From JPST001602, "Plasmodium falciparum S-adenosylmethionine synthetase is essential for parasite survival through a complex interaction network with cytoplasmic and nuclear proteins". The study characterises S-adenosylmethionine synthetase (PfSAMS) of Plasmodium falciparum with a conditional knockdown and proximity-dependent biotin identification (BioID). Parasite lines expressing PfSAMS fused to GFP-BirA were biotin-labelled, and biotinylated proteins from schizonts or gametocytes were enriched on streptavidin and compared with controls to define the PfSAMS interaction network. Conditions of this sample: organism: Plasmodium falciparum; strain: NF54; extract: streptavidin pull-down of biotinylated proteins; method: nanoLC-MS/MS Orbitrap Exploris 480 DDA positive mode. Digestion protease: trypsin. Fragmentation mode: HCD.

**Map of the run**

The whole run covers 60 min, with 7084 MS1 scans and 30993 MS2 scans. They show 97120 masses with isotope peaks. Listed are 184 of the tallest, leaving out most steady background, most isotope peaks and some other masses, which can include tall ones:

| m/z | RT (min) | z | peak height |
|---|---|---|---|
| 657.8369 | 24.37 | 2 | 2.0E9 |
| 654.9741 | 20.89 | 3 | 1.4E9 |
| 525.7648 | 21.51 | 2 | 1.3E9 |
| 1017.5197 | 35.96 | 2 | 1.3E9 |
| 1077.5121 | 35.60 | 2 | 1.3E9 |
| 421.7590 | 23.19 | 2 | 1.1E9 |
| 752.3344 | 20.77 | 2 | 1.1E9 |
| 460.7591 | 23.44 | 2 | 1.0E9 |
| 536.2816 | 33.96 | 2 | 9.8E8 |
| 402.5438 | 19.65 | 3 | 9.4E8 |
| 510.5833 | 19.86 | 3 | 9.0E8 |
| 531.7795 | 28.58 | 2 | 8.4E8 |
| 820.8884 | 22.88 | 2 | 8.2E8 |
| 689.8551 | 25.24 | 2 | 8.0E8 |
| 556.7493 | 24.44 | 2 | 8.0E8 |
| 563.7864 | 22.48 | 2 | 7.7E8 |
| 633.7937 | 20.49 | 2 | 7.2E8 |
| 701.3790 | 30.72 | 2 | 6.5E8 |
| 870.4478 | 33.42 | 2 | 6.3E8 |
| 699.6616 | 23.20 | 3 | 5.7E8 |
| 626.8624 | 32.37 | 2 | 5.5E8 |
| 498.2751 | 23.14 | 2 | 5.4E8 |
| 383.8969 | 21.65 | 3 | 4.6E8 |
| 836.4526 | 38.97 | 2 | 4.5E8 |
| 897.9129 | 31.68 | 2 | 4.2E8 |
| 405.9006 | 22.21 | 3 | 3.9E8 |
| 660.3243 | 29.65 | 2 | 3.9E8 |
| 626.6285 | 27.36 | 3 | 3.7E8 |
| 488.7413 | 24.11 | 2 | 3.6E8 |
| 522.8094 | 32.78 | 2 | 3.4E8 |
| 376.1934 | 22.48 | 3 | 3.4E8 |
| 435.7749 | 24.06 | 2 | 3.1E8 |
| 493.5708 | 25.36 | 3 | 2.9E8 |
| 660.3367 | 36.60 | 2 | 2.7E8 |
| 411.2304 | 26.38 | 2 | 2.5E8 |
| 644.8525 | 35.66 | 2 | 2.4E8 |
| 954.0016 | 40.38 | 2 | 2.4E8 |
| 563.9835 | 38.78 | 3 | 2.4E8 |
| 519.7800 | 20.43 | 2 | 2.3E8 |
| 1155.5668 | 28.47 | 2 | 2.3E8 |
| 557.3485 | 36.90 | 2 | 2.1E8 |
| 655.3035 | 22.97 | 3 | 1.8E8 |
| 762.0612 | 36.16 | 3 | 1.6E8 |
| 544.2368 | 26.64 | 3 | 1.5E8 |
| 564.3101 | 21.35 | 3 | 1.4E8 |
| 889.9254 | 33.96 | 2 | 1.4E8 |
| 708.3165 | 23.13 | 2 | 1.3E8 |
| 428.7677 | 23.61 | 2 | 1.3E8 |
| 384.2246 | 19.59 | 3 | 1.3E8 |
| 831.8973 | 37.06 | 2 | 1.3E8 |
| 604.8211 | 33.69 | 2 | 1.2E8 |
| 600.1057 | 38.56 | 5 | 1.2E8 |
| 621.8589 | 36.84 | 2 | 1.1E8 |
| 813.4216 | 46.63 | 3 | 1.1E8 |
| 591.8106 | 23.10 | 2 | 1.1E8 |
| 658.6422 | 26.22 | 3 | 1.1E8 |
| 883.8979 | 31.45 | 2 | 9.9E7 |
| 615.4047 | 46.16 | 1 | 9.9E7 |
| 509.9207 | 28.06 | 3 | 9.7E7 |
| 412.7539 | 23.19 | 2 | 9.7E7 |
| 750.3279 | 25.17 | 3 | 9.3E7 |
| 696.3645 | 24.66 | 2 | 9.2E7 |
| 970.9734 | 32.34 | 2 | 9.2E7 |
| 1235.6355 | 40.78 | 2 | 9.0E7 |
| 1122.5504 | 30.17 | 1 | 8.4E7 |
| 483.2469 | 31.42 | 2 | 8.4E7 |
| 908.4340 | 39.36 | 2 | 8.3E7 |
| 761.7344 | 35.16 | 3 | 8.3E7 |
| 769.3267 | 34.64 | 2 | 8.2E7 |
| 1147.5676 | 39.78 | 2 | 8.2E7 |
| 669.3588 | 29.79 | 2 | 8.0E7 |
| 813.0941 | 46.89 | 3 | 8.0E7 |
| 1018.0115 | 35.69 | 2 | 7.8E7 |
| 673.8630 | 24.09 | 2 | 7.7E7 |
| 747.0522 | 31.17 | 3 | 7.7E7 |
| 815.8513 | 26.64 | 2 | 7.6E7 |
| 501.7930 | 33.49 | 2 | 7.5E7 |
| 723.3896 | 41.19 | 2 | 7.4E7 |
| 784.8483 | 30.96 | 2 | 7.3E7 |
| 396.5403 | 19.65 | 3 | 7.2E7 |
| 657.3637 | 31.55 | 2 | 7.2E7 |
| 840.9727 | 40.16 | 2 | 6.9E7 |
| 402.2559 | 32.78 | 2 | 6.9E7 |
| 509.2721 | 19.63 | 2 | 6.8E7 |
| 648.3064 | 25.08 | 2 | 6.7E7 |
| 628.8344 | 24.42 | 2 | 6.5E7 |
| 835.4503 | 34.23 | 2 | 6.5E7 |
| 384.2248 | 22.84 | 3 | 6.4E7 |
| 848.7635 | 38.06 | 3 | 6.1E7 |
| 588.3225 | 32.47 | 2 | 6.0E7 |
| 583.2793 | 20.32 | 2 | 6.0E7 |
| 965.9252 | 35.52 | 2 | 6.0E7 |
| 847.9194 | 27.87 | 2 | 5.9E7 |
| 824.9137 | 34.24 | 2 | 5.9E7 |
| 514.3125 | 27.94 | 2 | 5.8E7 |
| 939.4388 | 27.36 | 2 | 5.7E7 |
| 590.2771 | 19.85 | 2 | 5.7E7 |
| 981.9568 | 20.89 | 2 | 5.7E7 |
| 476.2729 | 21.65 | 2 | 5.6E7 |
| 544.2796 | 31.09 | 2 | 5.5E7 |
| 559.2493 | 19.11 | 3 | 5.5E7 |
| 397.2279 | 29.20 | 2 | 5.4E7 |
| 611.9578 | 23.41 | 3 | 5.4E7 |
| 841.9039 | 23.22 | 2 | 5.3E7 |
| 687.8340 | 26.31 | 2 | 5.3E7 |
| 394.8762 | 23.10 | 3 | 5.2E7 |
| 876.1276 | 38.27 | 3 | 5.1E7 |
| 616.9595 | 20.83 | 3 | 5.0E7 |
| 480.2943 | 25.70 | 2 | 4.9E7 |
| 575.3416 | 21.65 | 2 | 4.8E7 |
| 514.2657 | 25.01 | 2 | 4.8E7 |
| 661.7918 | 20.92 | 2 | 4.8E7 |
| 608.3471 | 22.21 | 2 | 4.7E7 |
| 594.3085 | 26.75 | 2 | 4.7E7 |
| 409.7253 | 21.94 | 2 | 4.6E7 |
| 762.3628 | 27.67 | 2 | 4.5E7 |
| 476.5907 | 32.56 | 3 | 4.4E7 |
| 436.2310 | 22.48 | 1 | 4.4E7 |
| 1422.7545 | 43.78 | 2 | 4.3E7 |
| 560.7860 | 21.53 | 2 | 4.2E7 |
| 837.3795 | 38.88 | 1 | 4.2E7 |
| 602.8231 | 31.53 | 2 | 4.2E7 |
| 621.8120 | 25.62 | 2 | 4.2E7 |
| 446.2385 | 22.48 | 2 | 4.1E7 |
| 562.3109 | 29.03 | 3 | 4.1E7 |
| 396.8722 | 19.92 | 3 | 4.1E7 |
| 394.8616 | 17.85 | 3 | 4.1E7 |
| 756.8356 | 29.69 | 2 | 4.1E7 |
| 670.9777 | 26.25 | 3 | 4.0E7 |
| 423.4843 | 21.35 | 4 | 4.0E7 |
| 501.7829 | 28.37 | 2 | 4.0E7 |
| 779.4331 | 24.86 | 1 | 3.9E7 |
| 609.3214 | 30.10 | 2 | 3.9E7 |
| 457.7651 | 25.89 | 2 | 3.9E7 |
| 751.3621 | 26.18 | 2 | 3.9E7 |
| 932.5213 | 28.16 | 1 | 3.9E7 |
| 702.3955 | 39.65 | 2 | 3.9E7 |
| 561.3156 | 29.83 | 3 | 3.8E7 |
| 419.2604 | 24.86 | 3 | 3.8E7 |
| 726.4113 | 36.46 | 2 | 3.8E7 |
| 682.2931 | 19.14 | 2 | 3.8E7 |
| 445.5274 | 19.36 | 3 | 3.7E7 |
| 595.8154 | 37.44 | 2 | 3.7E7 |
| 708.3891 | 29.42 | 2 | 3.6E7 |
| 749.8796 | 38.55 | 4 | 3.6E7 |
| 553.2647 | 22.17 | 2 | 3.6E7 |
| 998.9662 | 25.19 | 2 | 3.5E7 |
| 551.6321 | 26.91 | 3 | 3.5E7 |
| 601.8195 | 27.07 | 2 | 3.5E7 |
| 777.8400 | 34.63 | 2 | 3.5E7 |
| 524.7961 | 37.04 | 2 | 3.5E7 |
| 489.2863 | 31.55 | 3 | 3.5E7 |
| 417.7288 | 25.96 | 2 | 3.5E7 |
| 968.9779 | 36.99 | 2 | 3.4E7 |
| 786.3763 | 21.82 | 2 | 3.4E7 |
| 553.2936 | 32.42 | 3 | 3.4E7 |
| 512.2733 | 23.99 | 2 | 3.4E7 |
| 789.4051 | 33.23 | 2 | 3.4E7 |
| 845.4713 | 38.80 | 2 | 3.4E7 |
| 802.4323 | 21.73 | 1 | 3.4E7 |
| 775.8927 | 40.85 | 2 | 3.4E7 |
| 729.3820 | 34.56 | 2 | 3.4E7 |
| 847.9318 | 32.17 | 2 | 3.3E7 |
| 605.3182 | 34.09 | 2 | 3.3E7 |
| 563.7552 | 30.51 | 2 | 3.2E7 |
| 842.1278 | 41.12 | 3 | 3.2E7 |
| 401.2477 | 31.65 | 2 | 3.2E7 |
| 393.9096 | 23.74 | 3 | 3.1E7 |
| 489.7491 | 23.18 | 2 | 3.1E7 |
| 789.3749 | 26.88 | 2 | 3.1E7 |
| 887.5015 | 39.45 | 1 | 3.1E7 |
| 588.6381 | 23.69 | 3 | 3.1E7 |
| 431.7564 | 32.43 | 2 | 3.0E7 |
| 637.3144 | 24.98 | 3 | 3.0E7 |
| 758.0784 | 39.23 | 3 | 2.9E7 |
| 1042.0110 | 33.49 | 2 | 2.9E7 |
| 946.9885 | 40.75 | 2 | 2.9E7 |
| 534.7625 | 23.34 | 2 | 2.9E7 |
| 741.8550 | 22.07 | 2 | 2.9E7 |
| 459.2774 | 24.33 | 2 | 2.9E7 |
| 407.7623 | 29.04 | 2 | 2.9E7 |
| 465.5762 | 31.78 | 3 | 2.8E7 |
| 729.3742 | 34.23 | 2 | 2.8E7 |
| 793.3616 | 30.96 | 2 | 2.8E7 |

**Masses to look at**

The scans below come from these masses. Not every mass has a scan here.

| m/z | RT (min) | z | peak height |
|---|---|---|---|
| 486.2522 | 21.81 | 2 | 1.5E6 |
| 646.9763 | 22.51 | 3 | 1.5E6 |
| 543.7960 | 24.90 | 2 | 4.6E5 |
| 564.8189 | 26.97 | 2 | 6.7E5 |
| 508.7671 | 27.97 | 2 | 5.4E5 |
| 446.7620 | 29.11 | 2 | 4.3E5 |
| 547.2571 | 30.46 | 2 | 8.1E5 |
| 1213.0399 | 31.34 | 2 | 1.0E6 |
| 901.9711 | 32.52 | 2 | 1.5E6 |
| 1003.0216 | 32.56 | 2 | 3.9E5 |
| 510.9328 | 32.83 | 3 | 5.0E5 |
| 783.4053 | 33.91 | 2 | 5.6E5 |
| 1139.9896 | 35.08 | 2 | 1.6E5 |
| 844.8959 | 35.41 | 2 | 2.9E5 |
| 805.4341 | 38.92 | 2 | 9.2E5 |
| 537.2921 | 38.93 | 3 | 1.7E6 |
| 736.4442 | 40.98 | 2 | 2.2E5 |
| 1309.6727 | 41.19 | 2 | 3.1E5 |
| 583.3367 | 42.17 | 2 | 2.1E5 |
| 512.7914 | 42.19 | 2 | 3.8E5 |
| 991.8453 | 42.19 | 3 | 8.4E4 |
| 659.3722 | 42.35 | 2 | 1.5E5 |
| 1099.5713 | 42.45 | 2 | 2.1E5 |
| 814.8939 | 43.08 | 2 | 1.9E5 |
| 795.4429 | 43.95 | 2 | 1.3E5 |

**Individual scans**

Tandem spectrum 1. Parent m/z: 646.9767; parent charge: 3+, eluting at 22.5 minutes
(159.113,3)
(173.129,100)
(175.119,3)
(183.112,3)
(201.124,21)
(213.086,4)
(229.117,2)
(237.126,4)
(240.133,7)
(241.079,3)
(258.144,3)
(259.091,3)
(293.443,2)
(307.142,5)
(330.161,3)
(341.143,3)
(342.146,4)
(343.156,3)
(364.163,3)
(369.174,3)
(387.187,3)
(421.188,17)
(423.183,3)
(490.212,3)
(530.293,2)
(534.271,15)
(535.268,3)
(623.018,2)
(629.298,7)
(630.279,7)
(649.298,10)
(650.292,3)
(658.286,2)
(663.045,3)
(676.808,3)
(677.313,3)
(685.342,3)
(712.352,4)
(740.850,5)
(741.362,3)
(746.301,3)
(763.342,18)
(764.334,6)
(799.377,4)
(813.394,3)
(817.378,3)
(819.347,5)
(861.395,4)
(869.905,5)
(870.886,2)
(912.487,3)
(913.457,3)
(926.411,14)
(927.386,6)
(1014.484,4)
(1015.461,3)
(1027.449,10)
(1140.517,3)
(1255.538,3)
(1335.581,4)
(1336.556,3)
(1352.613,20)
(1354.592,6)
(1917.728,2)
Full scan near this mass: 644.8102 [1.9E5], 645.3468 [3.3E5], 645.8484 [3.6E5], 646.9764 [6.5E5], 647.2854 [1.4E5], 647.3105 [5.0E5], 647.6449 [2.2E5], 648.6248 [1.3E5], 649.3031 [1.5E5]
Top hit: TVEEKPDITYNDIGGC(+57.02)K [0.99]
Ion assignments: 173.13 (a2), 183.11 (b2-18), 201.12 (b2), 213.09 (int. PD), 229.12 (int. VE), 240.13 (int. EK-18), 241.08 (int. EE-18), 258.14 (int. EK), 259.09 (int. EE), 307.14 (y2), 330.16 (b3), 364.16 (y3), 369.17 (int. EEK-18), 387.19 (int. EEK), 421.19 (y4), 534.27 (y5), 649.30 (y6), 676.81 (y12^2), 677.31 (y12^2 M+1), 740.85 (y13^2), 746.30 (y7-17), 763.34 (y7), 799.38 (b7), 861.40 (y15-17^2), 869.91 (y15^2), 926.41 (y8), 1027.45 (y9), 1140.52 (y10), 1255.54 (y11), 1335.58 (y12-17), 1352.61 (y12)

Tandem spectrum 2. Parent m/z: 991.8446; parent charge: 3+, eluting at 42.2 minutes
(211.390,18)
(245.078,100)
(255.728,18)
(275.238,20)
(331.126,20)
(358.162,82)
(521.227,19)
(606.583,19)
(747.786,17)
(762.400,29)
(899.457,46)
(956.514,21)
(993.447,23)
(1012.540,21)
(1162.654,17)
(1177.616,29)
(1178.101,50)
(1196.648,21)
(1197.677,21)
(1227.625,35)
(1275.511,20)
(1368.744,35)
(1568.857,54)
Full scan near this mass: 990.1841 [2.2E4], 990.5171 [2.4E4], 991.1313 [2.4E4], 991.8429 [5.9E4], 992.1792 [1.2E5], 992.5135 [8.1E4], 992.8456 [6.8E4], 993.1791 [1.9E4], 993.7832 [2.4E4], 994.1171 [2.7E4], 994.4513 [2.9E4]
Top hit: DEIYVSGADIENVSLTAALIHQSVLC(+57.02)R [0.90]
Ion assignments: 245.08 (b2), 331.13 (int. SGAD), 358.16 (b3), 521.23 (b4), 762.40 (y6), 899.46 (y7), 1012.54 (y8), 1177.62 (y22^2), 1368.74 (y12), 1568.86 (y14)

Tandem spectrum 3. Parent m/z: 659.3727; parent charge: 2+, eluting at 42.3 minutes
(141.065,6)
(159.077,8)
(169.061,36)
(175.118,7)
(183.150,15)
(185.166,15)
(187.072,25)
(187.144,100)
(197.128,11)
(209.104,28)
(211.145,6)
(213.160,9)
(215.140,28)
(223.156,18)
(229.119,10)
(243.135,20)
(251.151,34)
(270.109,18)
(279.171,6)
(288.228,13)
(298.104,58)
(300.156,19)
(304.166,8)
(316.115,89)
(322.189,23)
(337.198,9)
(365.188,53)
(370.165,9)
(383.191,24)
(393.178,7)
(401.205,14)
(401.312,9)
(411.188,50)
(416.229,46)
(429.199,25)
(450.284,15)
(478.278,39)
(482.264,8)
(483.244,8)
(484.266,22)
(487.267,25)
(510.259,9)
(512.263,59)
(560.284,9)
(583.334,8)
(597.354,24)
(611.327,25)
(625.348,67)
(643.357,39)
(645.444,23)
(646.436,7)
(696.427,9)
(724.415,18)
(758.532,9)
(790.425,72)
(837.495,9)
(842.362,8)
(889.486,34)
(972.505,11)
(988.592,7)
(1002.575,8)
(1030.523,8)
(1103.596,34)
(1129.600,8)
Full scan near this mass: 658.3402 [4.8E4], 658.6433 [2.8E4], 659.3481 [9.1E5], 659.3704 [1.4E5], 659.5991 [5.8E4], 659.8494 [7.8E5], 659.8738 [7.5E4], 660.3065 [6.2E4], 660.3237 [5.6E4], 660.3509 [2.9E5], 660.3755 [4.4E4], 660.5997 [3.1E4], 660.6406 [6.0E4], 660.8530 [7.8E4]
Top hit: unknown

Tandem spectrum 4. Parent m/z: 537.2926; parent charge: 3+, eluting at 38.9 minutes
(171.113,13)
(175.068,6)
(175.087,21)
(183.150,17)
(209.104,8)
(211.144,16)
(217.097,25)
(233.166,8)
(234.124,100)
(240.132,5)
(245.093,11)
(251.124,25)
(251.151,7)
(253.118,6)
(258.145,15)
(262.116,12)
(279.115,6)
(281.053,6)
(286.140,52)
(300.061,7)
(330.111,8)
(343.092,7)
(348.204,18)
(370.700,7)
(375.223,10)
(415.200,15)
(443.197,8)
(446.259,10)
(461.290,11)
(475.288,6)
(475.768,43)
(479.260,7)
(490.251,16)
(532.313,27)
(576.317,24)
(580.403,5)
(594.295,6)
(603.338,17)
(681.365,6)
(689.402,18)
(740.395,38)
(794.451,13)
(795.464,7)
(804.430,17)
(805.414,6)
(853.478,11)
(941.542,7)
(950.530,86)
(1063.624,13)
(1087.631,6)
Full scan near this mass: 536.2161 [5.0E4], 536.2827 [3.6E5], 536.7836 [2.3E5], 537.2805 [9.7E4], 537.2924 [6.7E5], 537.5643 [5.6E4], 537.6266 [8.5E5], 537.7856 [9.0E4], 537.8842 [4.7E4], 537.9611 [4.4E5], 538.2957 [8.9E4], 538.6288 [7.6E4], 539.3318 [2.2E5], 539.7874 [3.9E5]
Top hit: NFDGILPIHIDIDK [0.99]
Ion assignments: 171.11 (int. GI), 183.15 (int. LP-28), 211.14 (int. LP), 234.12 (a2), 245.09 (b2-17), 251.15 (int. IH), 262.12 (b2), 286.14 (int. DGI), 348.20 (int. PIH), 370.70 (y6^2), 375.22 (y3), 461.29 (int. LPIH), 475.77 (y8^2), 479.26 (int. IHID), 490.25 (y4), 532.31 (y9^2), 576.32 (int. PIHID), 603.34 (y5), 689.40 (int. PIHIDI), 740.40 (y6), 853.48 (y7), 950.53 (y8), 1063.62 (y9)

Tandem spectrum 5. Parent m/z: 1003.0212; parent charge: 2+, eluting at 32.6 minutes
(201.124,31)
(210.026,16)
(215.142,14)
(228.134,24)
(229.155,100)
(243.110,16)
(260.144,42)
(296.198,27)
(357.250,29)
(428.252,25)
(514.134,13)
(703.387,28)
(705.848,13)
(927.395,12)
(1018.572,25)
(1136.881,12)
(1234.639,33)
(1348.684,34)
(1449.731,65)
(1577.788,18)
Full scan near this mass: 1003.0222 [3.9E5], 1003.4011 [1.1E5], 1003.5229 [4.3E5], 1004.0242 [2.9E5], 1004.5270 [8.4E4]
Top hit: LSLNQTNSETTLSGAMKPL [0.99]
Ion assignments: 201.12 (b2), 228.13 (int. LN), 229.16 (y2), 243.11 (int. NQ), 260.14 (int. MK), 296.20 (b3-18), 357.25 (y3), 428.25 (b4), 703.39 (y7), 1018.57 (y10), 1234.64 (y12), 1348.68 (y13), 1449.73 (y14), 1577.79 (y15)

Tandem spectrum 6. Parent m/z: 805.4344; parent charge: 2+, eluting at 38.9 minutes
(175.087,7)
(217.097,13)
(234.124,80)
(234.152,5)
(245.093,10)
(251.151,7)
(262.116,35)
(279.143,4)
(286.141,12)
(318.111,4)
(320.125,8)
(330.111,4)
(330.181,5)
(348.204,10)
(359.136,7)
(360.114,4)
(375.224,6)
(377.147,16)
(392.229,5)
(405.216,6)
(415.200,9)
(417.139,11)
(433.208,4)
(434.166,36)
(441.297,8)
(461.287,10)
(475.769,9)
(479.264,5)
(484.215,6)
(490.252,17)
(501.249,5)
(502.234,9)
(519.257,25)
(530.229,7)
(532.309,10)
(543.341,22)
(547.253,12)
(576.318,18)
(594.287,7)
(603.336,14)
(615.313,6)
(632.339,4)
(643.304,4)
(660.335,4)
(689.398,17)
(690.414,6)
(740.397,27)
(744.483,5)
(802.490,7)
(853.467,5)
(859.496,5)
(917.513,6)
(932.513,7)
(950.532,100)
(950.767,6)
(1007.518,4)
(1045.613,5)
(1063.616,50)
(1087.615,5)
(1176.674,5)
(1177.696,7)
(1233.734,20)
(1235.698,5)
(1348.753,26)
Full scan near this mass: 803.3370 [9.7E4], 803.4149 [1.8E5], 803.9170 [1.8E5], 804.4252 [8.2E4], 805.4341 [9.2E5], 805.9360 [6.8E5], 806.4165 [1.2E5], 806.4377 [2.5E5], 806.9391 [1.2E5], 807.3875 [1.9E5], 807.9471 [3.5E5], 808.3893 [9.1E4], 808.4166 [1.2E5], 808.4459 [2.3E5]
The same neutral mass as scan 4, in a different charge state and at about the same time. The peaks in common include scan 4's y3, y4, y5, y6, y8, y8^2, y9 and y9^2.
Top hit: NFDGILPIHIDIDK [0.99]
Ion assignments: 234.12 (a2), 245.09 (b2-17), 251.15 (int. IH), 262.12 (b2), 286.14 (int. DGI), 320.13 (int. FDG), 348.20 (int. PIH), 359.14 (b3-18), 360.11 (b3-17), 375.22 (y3), 377.15 (b3), 417.14 (b4-17), 433.21 (int. FDGI), 434.17 (b4), 461.29 (int. LPIH), 475.77 (y8^2), 479.26 (int. IHID), 490.25 (y4), 519.26 (a5), 530.23 (b5-17), 532.31 (y9^2), 547.25 (b5), 576.32 (int. PIHID), 603.34 (y5), 632.34 (a6), 643.30 (b6-17), 660.34 (b6), 689.40 (int. PIHIDI), 740.40 (y6), 932.51 (y8-18), 950.53 (y8), 1045.61 (y9-18), 1063.62 (y9), 1233.73 (y11), 1348.75 (y12)

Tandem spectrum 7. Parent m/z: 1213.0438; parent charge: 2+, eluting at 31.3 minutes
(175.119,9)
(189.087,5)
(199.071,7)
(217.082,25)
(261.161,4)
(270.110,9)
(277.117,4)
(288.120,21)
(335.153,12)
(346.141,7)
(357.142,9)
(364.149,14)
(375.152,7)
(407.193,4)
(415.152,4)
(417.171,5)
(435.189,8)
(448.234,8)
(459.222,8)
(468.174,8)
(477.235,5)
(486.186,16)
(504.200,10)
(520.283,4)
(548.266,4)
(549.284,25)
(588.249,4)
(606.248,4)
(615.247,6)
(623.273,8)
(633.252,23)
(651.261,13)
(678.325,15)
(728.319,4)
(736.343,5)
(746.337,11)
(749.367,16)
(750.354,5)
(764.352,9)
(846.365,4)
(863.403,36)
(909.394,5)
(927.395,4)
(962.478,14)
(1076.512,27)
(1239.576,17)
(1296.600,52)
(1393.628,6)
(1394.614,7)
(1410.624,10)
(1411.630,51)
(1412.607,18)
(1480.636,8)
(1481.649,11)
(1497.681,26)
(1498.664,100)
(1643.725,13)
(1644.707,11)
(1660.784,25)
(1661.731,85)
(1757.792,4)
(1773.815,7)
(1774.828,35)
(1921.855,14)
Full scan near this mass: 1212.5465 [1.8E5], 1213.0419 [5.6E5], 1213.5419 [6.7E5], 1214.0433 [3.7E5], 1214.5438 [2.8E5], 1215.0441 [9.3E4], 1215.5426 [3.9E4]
Top hit: SEASEFLYSN(+0.98)GYNVNAETLC(+57.02)R [0.99]
Ion assignments: 175.12 (y1), 189.09 (a2), 199.07 (b2-18), 217.08 (b2), 261.16 (int. FL), 270.11 (b3-18), 277.12 (int. EF), 288.12 (b3), 335.15 (y2), 346.14 (int. SEF-18), 357.14 (b4-18), 364.15 (int. SEF), 375.15 (b4), 435.19 (int. ASEF), 448.23 (y3), 477.24 (int. SEFL), 486.19 (b5-18), 504.20 (b5), 549.28 (y4), 633.25 (b6-18), 651.26 (b6), 678.33 (y5), 746.34 (b7-18), 749.37 (y6), 764.35 (b7), 846.37 (y7-17), 863.40 (y7), 909.39 (b8-18), 927.40 (b8), 962.48 (y8), 1076.51 (y9), 1239.58 (y10), 1296.60 (y11), 1393.63 (y12-18), 1394.61 (y12-17), 1411.63 (y12), 1480.64 (y13-18), 1481.65 (y13-17), 1498.66 (y13), 1643.73 (y14-18), 1644.71 (y14-17), 1661.73 (y14), 1757.79 (y15-17), 1774.83 (y15), 1921.86 (y16)

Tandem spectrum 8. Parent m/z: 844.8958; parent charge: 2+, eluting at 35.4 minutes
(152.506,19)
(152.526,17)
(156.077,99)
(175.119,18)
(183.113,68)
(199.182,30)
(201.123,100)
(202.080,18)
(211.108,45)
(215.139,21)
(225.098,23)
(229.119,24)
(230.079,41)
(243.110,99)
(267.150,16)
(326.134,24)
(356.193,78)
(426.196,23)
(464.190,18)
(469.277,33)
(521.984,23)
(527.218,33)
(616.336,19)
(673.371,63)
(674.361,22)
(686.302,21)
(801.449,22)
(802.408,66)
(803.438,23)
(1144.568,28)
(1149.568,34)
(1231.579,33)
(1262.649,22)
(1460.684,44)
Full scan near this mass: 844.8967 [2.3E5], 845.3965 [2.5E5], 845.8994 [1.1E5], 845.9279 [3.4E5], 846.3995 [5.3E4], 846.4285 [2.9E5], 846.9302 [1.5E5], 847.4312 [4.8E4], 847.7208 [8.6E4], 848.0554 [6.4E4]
Top hit: EVDNSDNLEGFILSH [0.99]
Ion assignments: 156.08 (y1), 201.12 (a2), 211.11 (b2-18), 225.10 (y2-18), 229.12 (b2), 230.08 (int. DN), 243.11 (y2), 326.13 (b3-18), 356.19 (y3), 469.28 (y4), 527.22 (b5-18), 616.34 (y5), 673.37 (y6), 802.41 (y7), 1144.57 (y10), 1231.58 (y11), 1460.68 (y13)

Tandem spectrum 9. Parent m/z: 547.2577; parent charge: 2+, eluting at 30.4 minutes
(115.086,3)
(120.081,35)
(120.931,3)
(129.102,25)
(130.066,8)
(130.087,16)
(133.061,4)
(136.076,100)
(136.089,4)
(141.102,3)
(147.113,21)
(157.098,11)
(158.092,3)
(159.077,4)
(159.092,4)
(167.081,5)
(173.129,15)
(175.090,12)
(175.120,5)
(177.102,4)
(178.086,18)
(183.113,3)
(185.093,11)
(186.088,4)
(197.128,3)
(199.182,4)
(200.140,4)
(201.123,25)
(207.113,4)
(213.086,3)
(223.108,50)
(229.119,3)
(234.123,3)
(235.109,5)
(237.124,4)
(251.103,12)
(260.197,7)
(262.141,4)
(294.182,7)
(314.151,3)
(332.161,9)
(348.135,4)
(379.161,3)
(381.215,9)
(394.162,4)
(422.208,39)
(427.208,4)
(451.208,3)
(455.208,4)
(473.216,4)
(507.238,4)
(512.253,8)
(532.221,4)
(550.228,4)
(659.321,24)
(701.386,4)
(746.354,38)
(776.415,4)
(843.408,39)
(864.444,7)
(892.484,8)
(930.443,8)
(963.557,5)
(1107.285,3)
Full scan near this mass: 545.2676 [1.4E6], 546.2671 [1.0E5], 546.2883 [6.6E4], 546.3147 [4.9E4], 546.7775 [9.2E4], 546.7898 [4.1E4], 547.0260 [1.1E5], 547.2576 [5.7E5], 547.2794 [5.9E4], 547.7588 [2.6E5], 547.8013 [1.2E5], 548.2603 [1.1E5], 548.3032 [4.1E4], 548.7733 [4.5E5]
Top hit: YSPSFMSFK [0.99]
Ion assignments: 120.08 (imm(F)), 129.10 (y1-18), 130.09 (y1-17), 136.08 (imm(Y)), 147.11 (y1), 157.10 (int. SP-28), 167.08 (int. SP-18), 185.09 (int. SP), 207.11 (int. SF-28), 223.11 (a2), 235.11 (int. SF), 251.10 (b2), 294.18 (y2), 314.15 (int. PSF-18), 332.16 (int. PSF), 381.22 (y3), 422.21 (y7^2), 512.25 (y4), 659.32 (y5), 746.35 (y6), 843.41 (y7), 930.44 (y8)

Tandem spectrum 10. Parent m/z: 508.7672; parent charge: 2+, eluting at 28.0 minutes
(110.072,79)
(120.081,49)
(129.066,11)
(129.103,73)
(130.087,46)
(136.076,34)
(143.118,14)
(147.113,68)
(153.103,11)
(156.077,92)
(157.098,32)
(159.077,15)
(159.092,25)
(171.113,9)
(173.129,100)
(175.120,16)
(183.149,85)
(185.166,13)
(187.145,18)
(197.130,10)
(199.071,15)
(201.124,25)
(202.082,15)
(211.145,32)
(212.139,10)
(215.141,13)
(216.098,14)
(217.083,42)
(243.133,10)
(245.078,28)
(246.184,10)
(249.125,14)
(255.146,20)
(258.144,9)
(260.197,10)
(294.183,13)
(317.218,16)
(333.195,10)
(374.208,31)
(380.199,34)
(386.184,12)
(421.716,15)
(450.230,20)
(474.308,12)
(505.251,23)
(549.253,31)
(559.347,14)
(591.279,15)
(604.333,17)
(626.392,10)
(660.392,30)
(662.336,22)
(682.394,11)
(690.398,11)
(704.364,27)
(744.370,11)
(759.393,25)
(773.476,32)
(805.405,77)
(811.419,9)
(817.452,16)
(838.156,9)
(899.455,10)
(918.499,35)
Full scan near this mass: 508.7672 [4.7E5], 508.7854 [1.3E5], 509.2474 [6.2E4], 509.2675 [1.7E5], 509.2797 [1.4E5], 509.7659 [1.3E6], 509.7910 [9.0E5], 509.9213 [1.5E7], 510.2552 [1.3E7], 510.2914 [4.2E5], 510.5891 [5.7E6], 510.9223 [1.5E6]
Top hit: VGTPLYMVH [0.99]
Ion assignments: 110.07 (imm(H)), 129.10 (a2), 136.08 (imm(Y)), 156.08 (y1), 157.10 (b2), 255.15 (y2), 258.14 (b3), 374.21 (int. PLY), 380.20 (y6^2), 386.18 (y3), 421.72 (y7-18^2), 450.23 (y8-18^2), 505.25 (int. PLYM), 549.25 (y4), 662.34 (y5), 744.37 (b7-18), 759.39 (y6), 899.46 (y8-18)

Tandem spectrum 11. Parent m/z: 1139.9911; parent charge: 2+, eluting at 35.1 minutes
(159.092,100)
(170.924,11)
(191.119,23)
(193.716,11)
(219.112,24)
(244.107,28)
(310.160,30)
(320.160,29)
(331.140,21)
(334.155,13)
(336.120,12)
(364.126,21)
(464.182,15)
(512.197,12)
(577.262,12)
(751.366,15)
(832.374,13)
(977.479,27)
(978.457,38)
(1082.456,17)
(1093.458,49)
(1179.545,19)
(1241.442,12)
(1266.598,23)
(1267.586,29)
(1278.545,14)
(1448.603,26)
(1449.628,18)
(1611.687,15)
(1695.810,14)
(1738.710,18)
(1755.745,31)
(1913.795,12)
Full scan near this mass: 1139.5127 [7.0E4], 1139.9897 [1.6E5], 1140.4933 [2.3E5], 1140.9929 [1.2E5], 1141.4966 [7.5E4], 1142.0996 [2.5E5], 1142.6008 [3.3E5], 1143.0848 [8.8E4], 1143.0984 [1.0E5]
Top hit: DGYQLYHTDPSGNYSGWFAT [0.90]
Ion assignments: 159.09 (imm(W)), 191.12 (int. FA-28), 219.11 (int. FA), 244.11 (int. GW), 320.16 (y3-18), 331.14 (int. SGW), 334.16 (int. WF), 336.12 (b3), 464.18 (b4), 577.26 (b5), 1082.46 (y19^2), 1093.46 (b9), 1448.60 (b13), 1611.69 (b14), 1738.71 (b16-17), 1755.75 (b16)

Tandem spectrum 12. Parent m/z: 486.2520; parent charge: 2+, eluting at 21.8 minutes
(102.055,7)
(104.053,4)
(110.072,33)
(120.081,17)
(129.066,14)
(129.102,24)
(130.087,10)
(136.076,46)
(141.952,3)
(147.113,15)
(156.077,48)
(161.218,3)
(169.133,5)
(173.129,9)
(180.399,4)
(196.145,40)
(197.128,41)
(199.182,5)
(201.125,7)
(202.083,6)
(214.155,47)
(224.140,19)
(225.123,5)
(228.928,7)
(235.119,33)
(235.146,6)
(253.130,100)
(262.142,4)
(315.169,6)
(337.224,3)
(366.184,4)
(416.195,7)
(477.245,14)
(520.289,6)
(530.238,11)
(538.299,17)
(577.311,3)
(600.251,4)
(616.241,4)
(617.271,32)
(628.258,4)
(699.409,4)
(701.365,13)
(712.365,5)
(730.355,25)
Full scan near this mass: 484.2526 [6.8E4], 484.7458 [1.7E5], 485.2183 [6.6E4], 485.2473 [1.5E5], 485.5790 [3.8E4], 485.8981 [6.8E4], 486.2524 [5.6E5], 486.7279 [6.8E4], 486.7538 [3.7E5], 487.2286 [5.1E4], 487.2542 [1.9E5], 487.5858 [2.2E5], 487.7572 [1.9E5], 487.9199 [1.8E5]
Top hit: QILSNYPH [0.99]
Ion assignments: 110.07 (imm(H)), 136.08 (imm(Y)), 156.08 (y1), 173.13 (int. LS-28), 201.13 (int. LS), 202.08 (int. SN), 214.16 (a2), 224.14 (b2-18), 225.12 (b2-17), 235.12 (y2-18), 253.13 (y2), 315.17 (int. LSN), 337.22 (b3-18), 416.20 (y3), 477.25 (precursor-18^2), 530.24 (y4), 538.30 (b5-18), 617.27 (y5), 701.37 (b6-18), 730.36 (y6)

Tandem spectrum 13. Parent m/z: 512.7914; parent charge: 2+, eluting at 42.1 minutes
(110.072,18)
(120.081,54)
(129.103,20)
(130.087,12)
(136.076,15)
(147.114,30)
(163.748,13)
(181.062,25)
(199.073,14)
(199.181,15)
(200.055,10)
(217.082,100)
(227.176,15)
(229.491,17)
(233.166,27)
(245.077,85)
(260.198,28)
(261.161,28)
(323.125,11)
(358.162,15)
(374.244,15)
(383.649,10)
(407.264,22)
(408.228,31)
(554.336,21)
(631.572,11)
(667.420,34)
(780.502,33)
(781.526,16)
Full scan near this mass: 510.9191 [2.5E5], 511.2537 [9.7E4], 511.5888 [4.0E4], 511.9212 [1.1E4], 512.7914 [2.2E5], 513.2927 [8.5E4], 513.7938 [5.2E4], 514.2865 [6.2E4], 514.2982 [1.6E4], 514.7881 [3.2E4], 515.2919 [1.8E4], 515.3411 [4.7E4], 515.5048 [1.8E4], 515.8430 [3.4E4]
Top hit: DELLFFLK [0.99]
Ion assignments: 120.08 (imm(F)), 129.10 (y1-18), 130.09 (y1-17), 147.11 (y1), 199.18 (int. LL-28), 217.08 (a2), 227.18 (int. LL), 233.17 (int. LF-28), 245.08 (b2), 260.20 (y2), 261.16 (int. LF), 358.16 (b3), 374.24 (int. LLF), 407.26 (y3), 408.23 (int. LFF), 554.34 (y4), 667.42 (y5), 780.50 (y6)

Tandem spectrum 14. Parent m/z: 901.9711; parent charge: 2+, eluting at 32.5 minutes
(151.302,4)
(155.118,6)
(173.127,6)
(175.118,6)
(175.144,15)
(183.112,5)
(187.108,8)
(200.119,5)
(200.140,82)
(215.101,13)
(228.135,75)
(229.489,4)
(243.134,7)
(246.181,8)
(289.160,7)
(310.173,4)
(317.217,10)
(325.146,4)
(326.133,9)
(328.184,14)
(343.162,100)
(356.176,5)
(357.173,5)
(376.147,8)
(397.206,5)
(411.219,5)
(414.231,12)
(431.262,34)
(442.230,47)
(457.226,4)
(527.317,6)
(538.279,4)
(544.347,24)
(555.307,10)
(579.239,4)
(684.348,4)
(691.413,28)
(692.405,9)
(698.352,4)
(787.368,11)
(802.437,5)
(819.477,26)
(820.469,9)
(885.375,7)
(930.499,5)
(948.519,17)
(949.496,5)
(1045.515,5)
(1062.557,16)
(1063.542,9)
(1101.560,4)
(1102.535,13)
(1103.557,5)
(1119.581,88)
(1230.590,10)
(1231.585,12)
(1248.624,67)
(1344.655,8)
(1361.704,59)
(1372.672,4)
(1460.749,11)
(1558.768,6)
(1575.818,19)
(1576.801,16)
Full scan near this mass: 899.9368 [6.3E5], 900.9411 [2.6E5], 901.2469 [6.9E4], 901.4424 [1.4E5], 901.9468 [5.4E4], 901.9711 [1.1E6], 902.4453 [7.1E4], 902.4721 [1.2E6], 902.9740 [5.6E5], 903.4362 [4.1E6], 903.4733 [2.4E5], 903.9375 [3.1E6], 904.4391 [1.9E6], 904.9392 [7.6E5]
Top hit: no peptide assigned

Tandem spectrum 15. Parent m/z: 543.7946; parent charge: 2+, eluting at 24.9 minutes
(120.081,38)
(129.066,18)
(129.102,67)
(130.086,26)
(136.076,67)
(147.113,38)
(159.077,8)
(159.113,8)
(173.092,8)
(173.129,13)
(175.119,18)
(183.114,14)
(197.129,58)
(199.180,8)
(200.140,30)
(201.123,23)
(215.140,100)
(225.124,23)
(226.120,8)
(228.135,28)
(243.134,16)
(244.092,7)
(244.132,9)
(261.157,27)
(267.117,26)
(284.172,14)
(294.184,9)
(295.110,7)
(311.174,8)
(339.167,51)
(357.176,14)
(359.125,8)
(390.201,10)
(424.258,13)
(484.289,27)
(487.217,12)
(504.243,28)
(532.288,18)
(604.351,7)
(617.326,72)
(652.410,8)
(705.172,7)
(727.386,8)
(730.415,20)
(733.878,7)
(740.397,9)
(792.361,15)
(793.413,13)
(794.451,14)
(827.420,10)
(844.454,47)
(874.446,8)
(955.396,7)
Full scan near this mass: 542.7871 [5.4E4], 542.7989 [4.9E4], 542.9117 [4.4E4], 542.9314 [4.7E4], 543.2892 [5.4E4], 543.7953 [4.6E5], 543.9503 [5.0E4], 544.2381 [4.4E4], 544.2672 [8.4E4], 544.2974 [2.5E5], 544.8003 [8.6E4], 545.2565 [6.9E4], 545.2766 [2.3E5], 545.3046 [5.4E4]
Top hit: EINILNENK [0.99]
Ion assignments: 129.10 (y1-18), 130.09 (y1-17), 147.11 (y1), 200.14 (int. IN-28), 215.14 (a2), 225.12 (b2-18), 228.14 (int. IN), 243.13 (b2), 244.09 (int. NE), 244.13 (y2-17), 261.16 (y2), 339.17 (b3-18), 357.18 (b3), 390.20 (y3), 487.22 (y4-17), 504.24 (y4), 617.33 (y5), 730.42 (y6), 827.42 (y7-17), 844.45 (y7)

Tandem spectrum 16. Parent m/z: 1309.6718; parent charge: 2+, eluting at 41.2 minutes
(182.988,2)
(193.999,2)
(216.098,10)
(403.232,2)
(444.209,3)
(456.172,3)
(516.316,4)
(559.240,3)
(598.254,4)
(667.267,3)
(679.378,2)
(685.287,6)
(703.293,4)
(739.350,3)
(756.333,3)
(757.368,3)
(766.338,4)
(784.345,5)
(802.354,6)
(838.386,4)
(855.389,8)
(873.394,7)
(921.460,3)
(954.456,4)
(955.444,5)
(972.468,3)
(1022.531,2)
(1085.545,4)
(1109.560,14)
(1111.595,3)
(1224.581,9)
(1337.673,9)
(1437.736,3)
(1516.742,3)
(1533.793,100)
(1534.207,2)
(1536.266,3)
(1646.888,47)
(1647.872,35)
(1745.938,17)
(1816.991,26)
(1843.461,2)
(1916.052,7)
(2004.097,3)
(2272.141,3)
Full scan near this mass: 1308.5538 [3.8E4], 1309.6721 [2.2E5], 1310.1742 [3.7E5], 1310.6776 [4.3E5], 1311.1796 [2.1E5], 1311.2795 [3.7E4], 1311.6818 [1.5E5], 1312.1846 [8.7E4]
Top hit: STALQEGDAVLELTEQKINTMVLD [0.50] or STALQEGDVALELTEQKINTMVLD [0.10]
Two adjacent residues could be the other way round.
Ion assignments, taking the likeliest candidate: 216.10 (int. NT), 784.35 (b8-18), 802.35 (b8), 855.39 (b9-18), 873.39 (b9), 954.46 (b10-18), 955.44 (b10-17), 972.47 (b10), 1085.55 (b11), 1516.74 (y13-17), 1533.79 (y13), 1646.89 (y14), 1745.94 (y15), 1816.99 (y16)

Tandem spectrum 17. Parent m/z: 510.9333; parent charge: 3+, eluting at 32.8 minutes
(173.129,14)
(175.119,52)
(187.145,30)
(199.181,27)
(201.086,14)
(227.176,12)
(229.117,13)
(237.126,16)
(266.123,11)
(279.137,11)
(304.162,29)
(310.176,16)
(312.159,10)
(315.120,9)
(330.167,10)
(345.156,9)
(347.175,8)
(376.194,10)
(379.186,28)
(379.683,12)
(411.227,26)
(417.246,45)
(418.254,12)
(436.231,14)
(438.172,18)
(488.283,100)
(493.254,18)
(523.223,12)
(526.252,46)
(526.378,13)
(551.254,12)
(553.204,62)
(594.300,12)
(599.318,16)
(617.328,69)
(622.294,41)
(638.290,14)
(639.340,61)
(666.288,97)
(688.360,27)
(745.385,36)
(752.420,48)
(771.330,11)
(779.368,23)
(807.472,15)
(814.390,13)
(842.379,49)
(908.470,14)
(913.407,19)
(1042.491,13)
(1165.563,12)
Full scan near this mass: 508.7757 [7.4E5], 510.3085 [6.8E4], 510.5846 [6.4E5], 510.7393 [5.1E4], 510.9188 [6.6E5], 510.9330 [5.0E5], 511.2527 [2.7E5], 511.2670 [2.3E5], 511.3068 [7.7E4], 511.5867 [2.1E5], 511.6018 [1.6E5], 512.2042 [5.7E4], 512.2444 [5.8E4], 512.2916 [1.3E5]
Top hit: N(+0.98)NHADLILLDTYK [0.50] or NN(+0.98)HADLILLDTYK [0.50]
Too few site-determining ions to place the modification firmly.
Ion assignments, taking the likeliest candidate: 310.18 (y2), 312.16 (int. LDT-18), 330.17 (int. LDT), 411.23 (y3), 438.17 (b4), 526.25 (y4), 553.20 (b5), 638.29 (a6), 639.34 (y5), 666.29 (b6), 752.42 (y6), 779.37 (b7)

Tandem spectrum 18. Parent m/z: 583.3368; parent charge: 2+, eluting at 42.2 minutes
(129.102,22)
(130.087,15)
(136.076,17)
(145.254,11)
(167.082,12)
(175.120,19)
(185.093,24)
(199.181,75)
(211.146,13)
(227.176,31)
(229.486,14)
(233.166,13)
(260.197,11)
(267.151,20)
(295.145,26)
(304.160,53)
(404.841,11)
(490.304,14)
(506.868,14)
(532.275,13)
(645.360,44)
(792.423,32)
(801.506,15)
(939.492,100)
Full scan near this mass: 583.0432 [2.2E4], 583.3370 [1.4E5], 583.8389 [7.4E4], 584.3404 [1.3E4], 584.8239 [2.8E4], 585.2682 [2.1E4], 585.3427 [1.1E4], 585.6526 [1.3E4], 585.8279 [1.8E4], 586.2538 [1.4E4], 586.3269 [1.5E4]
Top hit: LIFFIIDER [0.99]
Ion assignments: 175.12 (y1), 199.18 (a2), 227.18 (b2), 267.15 (int. FF-28), 295.15 (int. FF), 304.16 (y2), 532.28 (y4), 645.36 (y5), 792.42 (y6), 939.49 (y7)

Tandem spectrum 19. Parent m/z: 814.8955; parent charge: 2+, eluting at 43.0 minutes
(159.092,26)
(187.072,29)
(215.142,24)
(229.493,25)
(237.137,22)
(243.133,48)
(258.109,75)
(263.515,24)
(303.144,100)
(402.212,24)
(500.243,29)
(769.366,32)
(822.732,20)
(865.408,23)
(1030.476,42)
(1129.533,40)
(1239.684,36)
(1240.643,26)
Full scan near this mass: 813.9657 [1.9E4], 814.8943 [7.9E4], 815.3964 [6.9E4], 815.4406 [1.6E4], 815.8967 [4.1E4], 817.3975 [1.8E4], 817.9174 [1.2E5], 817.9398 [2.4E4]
Top hit: AGELEVFNGYFVHF [0.90]
Ion assignments: 187.07 (int. GE), 243.13 (int. EL), 258.11 (b3), 303.14 (y2), 402.21 (y3), 500.24 (b5), 769.37 (y6), 1030.48 (y8), 1129.53 (y9)

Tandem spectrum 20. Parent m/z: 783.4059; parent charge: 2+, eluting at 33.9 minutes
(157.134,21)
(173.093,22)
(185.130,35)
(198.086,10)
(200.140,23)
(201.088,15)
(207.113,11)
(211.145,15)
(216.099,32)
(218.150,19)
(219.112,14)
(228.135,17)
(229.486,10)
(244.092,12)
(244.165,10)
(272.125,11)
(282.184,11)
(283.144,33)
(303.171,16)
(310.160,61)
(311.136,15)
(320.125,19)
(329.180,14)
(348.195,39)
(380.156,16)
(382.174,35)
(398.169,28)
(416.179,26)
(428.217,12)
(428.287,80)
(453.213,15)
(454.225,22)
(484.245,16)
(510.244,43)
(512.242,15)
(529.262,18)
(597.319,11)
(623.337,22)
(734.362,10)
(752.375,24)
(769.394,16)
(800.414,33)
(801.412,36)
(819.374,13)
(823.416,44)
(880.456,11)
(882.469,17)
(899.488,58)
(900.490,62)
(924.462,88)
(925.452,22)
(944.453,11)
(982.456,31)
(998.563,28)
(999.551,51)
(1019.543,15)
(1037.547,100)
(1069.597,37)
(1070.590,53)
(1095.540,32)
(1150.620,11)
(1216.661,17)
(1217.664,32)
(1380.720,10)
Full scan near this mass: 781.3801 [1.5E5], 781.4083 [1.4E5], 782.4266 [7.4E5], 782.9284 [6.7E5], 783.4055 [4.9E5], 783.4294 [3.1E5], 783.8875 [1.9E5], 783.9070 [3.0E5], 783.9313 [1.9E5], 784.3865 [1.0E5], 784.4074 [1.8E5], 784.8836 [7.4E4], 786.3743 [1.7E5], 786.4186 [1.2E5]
Top hit: EATNILTAELK(+226.08)H [0.90]
Ion assignments: 173.09 (a2), 201.09 (b2), 329.18 (int. TNI), 398.17 (b4-18), 416.18 (b4), 454.23 (y6-17^2), 510.24 (y2), 512.24 (b5-17), 529.26 (b5), 623.34 (y3), 734.36 (y4-18), 752.38 (y4), 823.42 (y5), 924.46 (y6), 925.45 (b9-18), 1019.54 (y7-18), 1037.55 (y7), 1150.62 (y8)

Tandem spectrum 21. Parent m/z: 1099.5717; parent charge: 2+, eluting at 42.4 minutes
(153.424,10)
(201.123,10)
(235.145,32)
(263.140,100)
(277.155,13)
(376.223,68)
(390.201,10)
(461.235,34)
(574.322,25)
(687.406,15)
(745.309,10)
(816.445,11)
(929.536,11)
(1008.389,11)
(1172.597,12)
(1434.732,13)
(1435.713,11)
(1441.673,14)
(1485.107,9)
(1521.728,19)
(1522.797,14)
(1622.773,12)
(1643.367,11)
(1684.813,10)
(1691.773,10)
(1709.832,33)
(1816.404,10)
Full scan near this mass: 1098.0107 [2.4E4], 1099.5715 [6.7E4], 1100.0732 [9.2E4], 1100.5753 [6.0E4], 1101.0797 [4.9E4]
Top hit: VYLISTSFDNELEIIANEK [0.99]
Ion assignments: 201.12 (int. IS), 235.15 (a2), 263.14 (b2), 277.16 (int. YL), 376.22 (b3), 390.20 (y3), 461.24 (y4), 574.32 (y5), 687.41 (y6), 816.45 (y7), 929.54 (y8), 1172.60 (y10), 1434.73 (y12), 1521.73 (y13), 1622.77 (y14), 1709.83 (y15)

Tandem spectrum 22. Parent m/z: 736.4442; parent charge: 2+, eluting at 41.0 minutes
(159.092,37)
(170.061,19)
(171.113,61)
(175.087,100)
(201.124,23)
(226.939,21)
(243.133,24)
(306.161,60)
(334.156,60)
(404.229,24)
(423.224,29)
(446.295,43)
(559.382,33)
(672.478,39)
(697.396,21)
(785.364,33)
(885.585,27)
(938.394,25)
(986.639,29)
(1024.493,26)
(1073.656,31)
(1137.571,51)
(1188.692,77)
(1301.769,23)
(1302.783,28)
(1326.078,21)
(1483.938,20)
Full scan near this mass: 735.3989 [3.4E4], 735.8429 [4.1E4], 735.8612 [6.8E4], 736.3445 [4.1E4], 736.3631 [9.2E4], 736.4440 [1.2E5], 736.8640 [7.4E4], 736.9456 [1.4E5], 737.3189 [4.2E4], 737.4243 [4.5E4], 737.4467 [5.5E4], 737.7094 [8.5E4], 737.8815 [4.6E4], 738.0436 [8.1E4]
Top hit: GIIDSTNVIISVIK [0.99]
Ion assignments: 171.11 (b2), 446.30 (y4), 559.38 (y5), 672.48 (y6), 885.59 (y8), 986.64 (y9), 1073.66 (y10), 1188.69 (y11), 1301.77 (y12), 1302.78 (y12 M+1)

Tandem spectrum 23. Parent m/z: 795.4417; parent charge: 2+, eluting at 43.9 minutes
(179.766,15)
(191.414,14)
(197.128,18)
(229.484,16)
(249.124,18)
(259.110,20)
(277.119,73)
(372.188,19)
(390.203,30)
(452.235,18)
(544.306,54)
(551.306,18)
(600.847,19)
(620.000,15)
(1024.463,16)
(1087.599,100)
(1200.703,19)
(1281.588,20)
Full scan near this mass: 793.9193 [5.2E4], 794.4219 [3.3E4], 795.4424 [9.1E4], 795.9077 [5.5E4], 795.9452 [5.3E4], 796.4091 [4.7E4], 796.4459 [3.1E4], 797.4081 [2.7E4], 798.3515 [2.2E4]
Top hit: no reliable match

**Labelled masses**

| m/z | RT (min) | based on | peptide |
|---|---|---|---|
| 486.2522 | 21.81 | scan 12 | QILSNYPH |
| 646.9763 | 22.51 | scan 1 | TVEEKPDITYNDIGGC(+57.02)K |
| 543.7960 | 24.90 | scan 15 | EINILNENK |
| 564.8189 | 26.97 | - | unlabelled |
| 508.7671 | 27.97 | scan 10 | VGTPLYMVH |
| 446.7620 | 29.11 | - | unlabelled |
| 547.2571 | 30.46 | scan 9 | YSPSFMSFK |
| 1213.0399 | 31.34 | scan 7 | SEASEFLYSN(+0.98)GYNVNAETLC(+57.02)R |
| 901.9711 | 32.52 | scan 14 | unlabelled |
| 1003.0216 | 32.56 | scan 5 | LSLNQTNSETTLSGAMKPL |
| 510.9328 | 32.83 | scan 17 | N(+0.98)NHADLILLDTYK (site uncertain) |
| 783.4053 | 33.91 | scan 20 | EATNILTAELK(+226.08)H |
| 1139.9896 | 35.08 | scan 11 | DGYQLYHTDPSGNYSGWFAT |
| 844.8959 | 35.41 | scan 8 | EVDNSDNLEGFILSH |
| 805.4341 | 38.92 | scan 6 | NFDGILPIHIDIDK |
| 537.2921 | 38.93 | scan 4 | NFDGILPIHIDIDK |
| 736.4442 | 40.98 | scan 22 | GIIDSTNVIISVIK |
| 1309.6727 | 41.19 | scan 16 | STALQEGDAVLELTEQKINTMVLD (only a guess) |
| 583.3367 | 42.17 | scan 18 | LIFFIIDER |
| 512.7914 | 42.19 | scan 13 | DELLFFLK |
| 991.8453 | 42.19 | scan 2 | DEIYVSGADIENVSLTAALIHQSVLC(+57.02)R |
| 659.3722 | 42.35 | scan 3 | unlabelled |
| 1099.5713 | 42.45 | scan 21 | VYLISTSFDNELEIIANEK |
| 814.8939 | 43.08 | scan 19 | AGELEVFNGYFVHF |
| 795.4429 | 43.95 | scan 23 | unlabelled |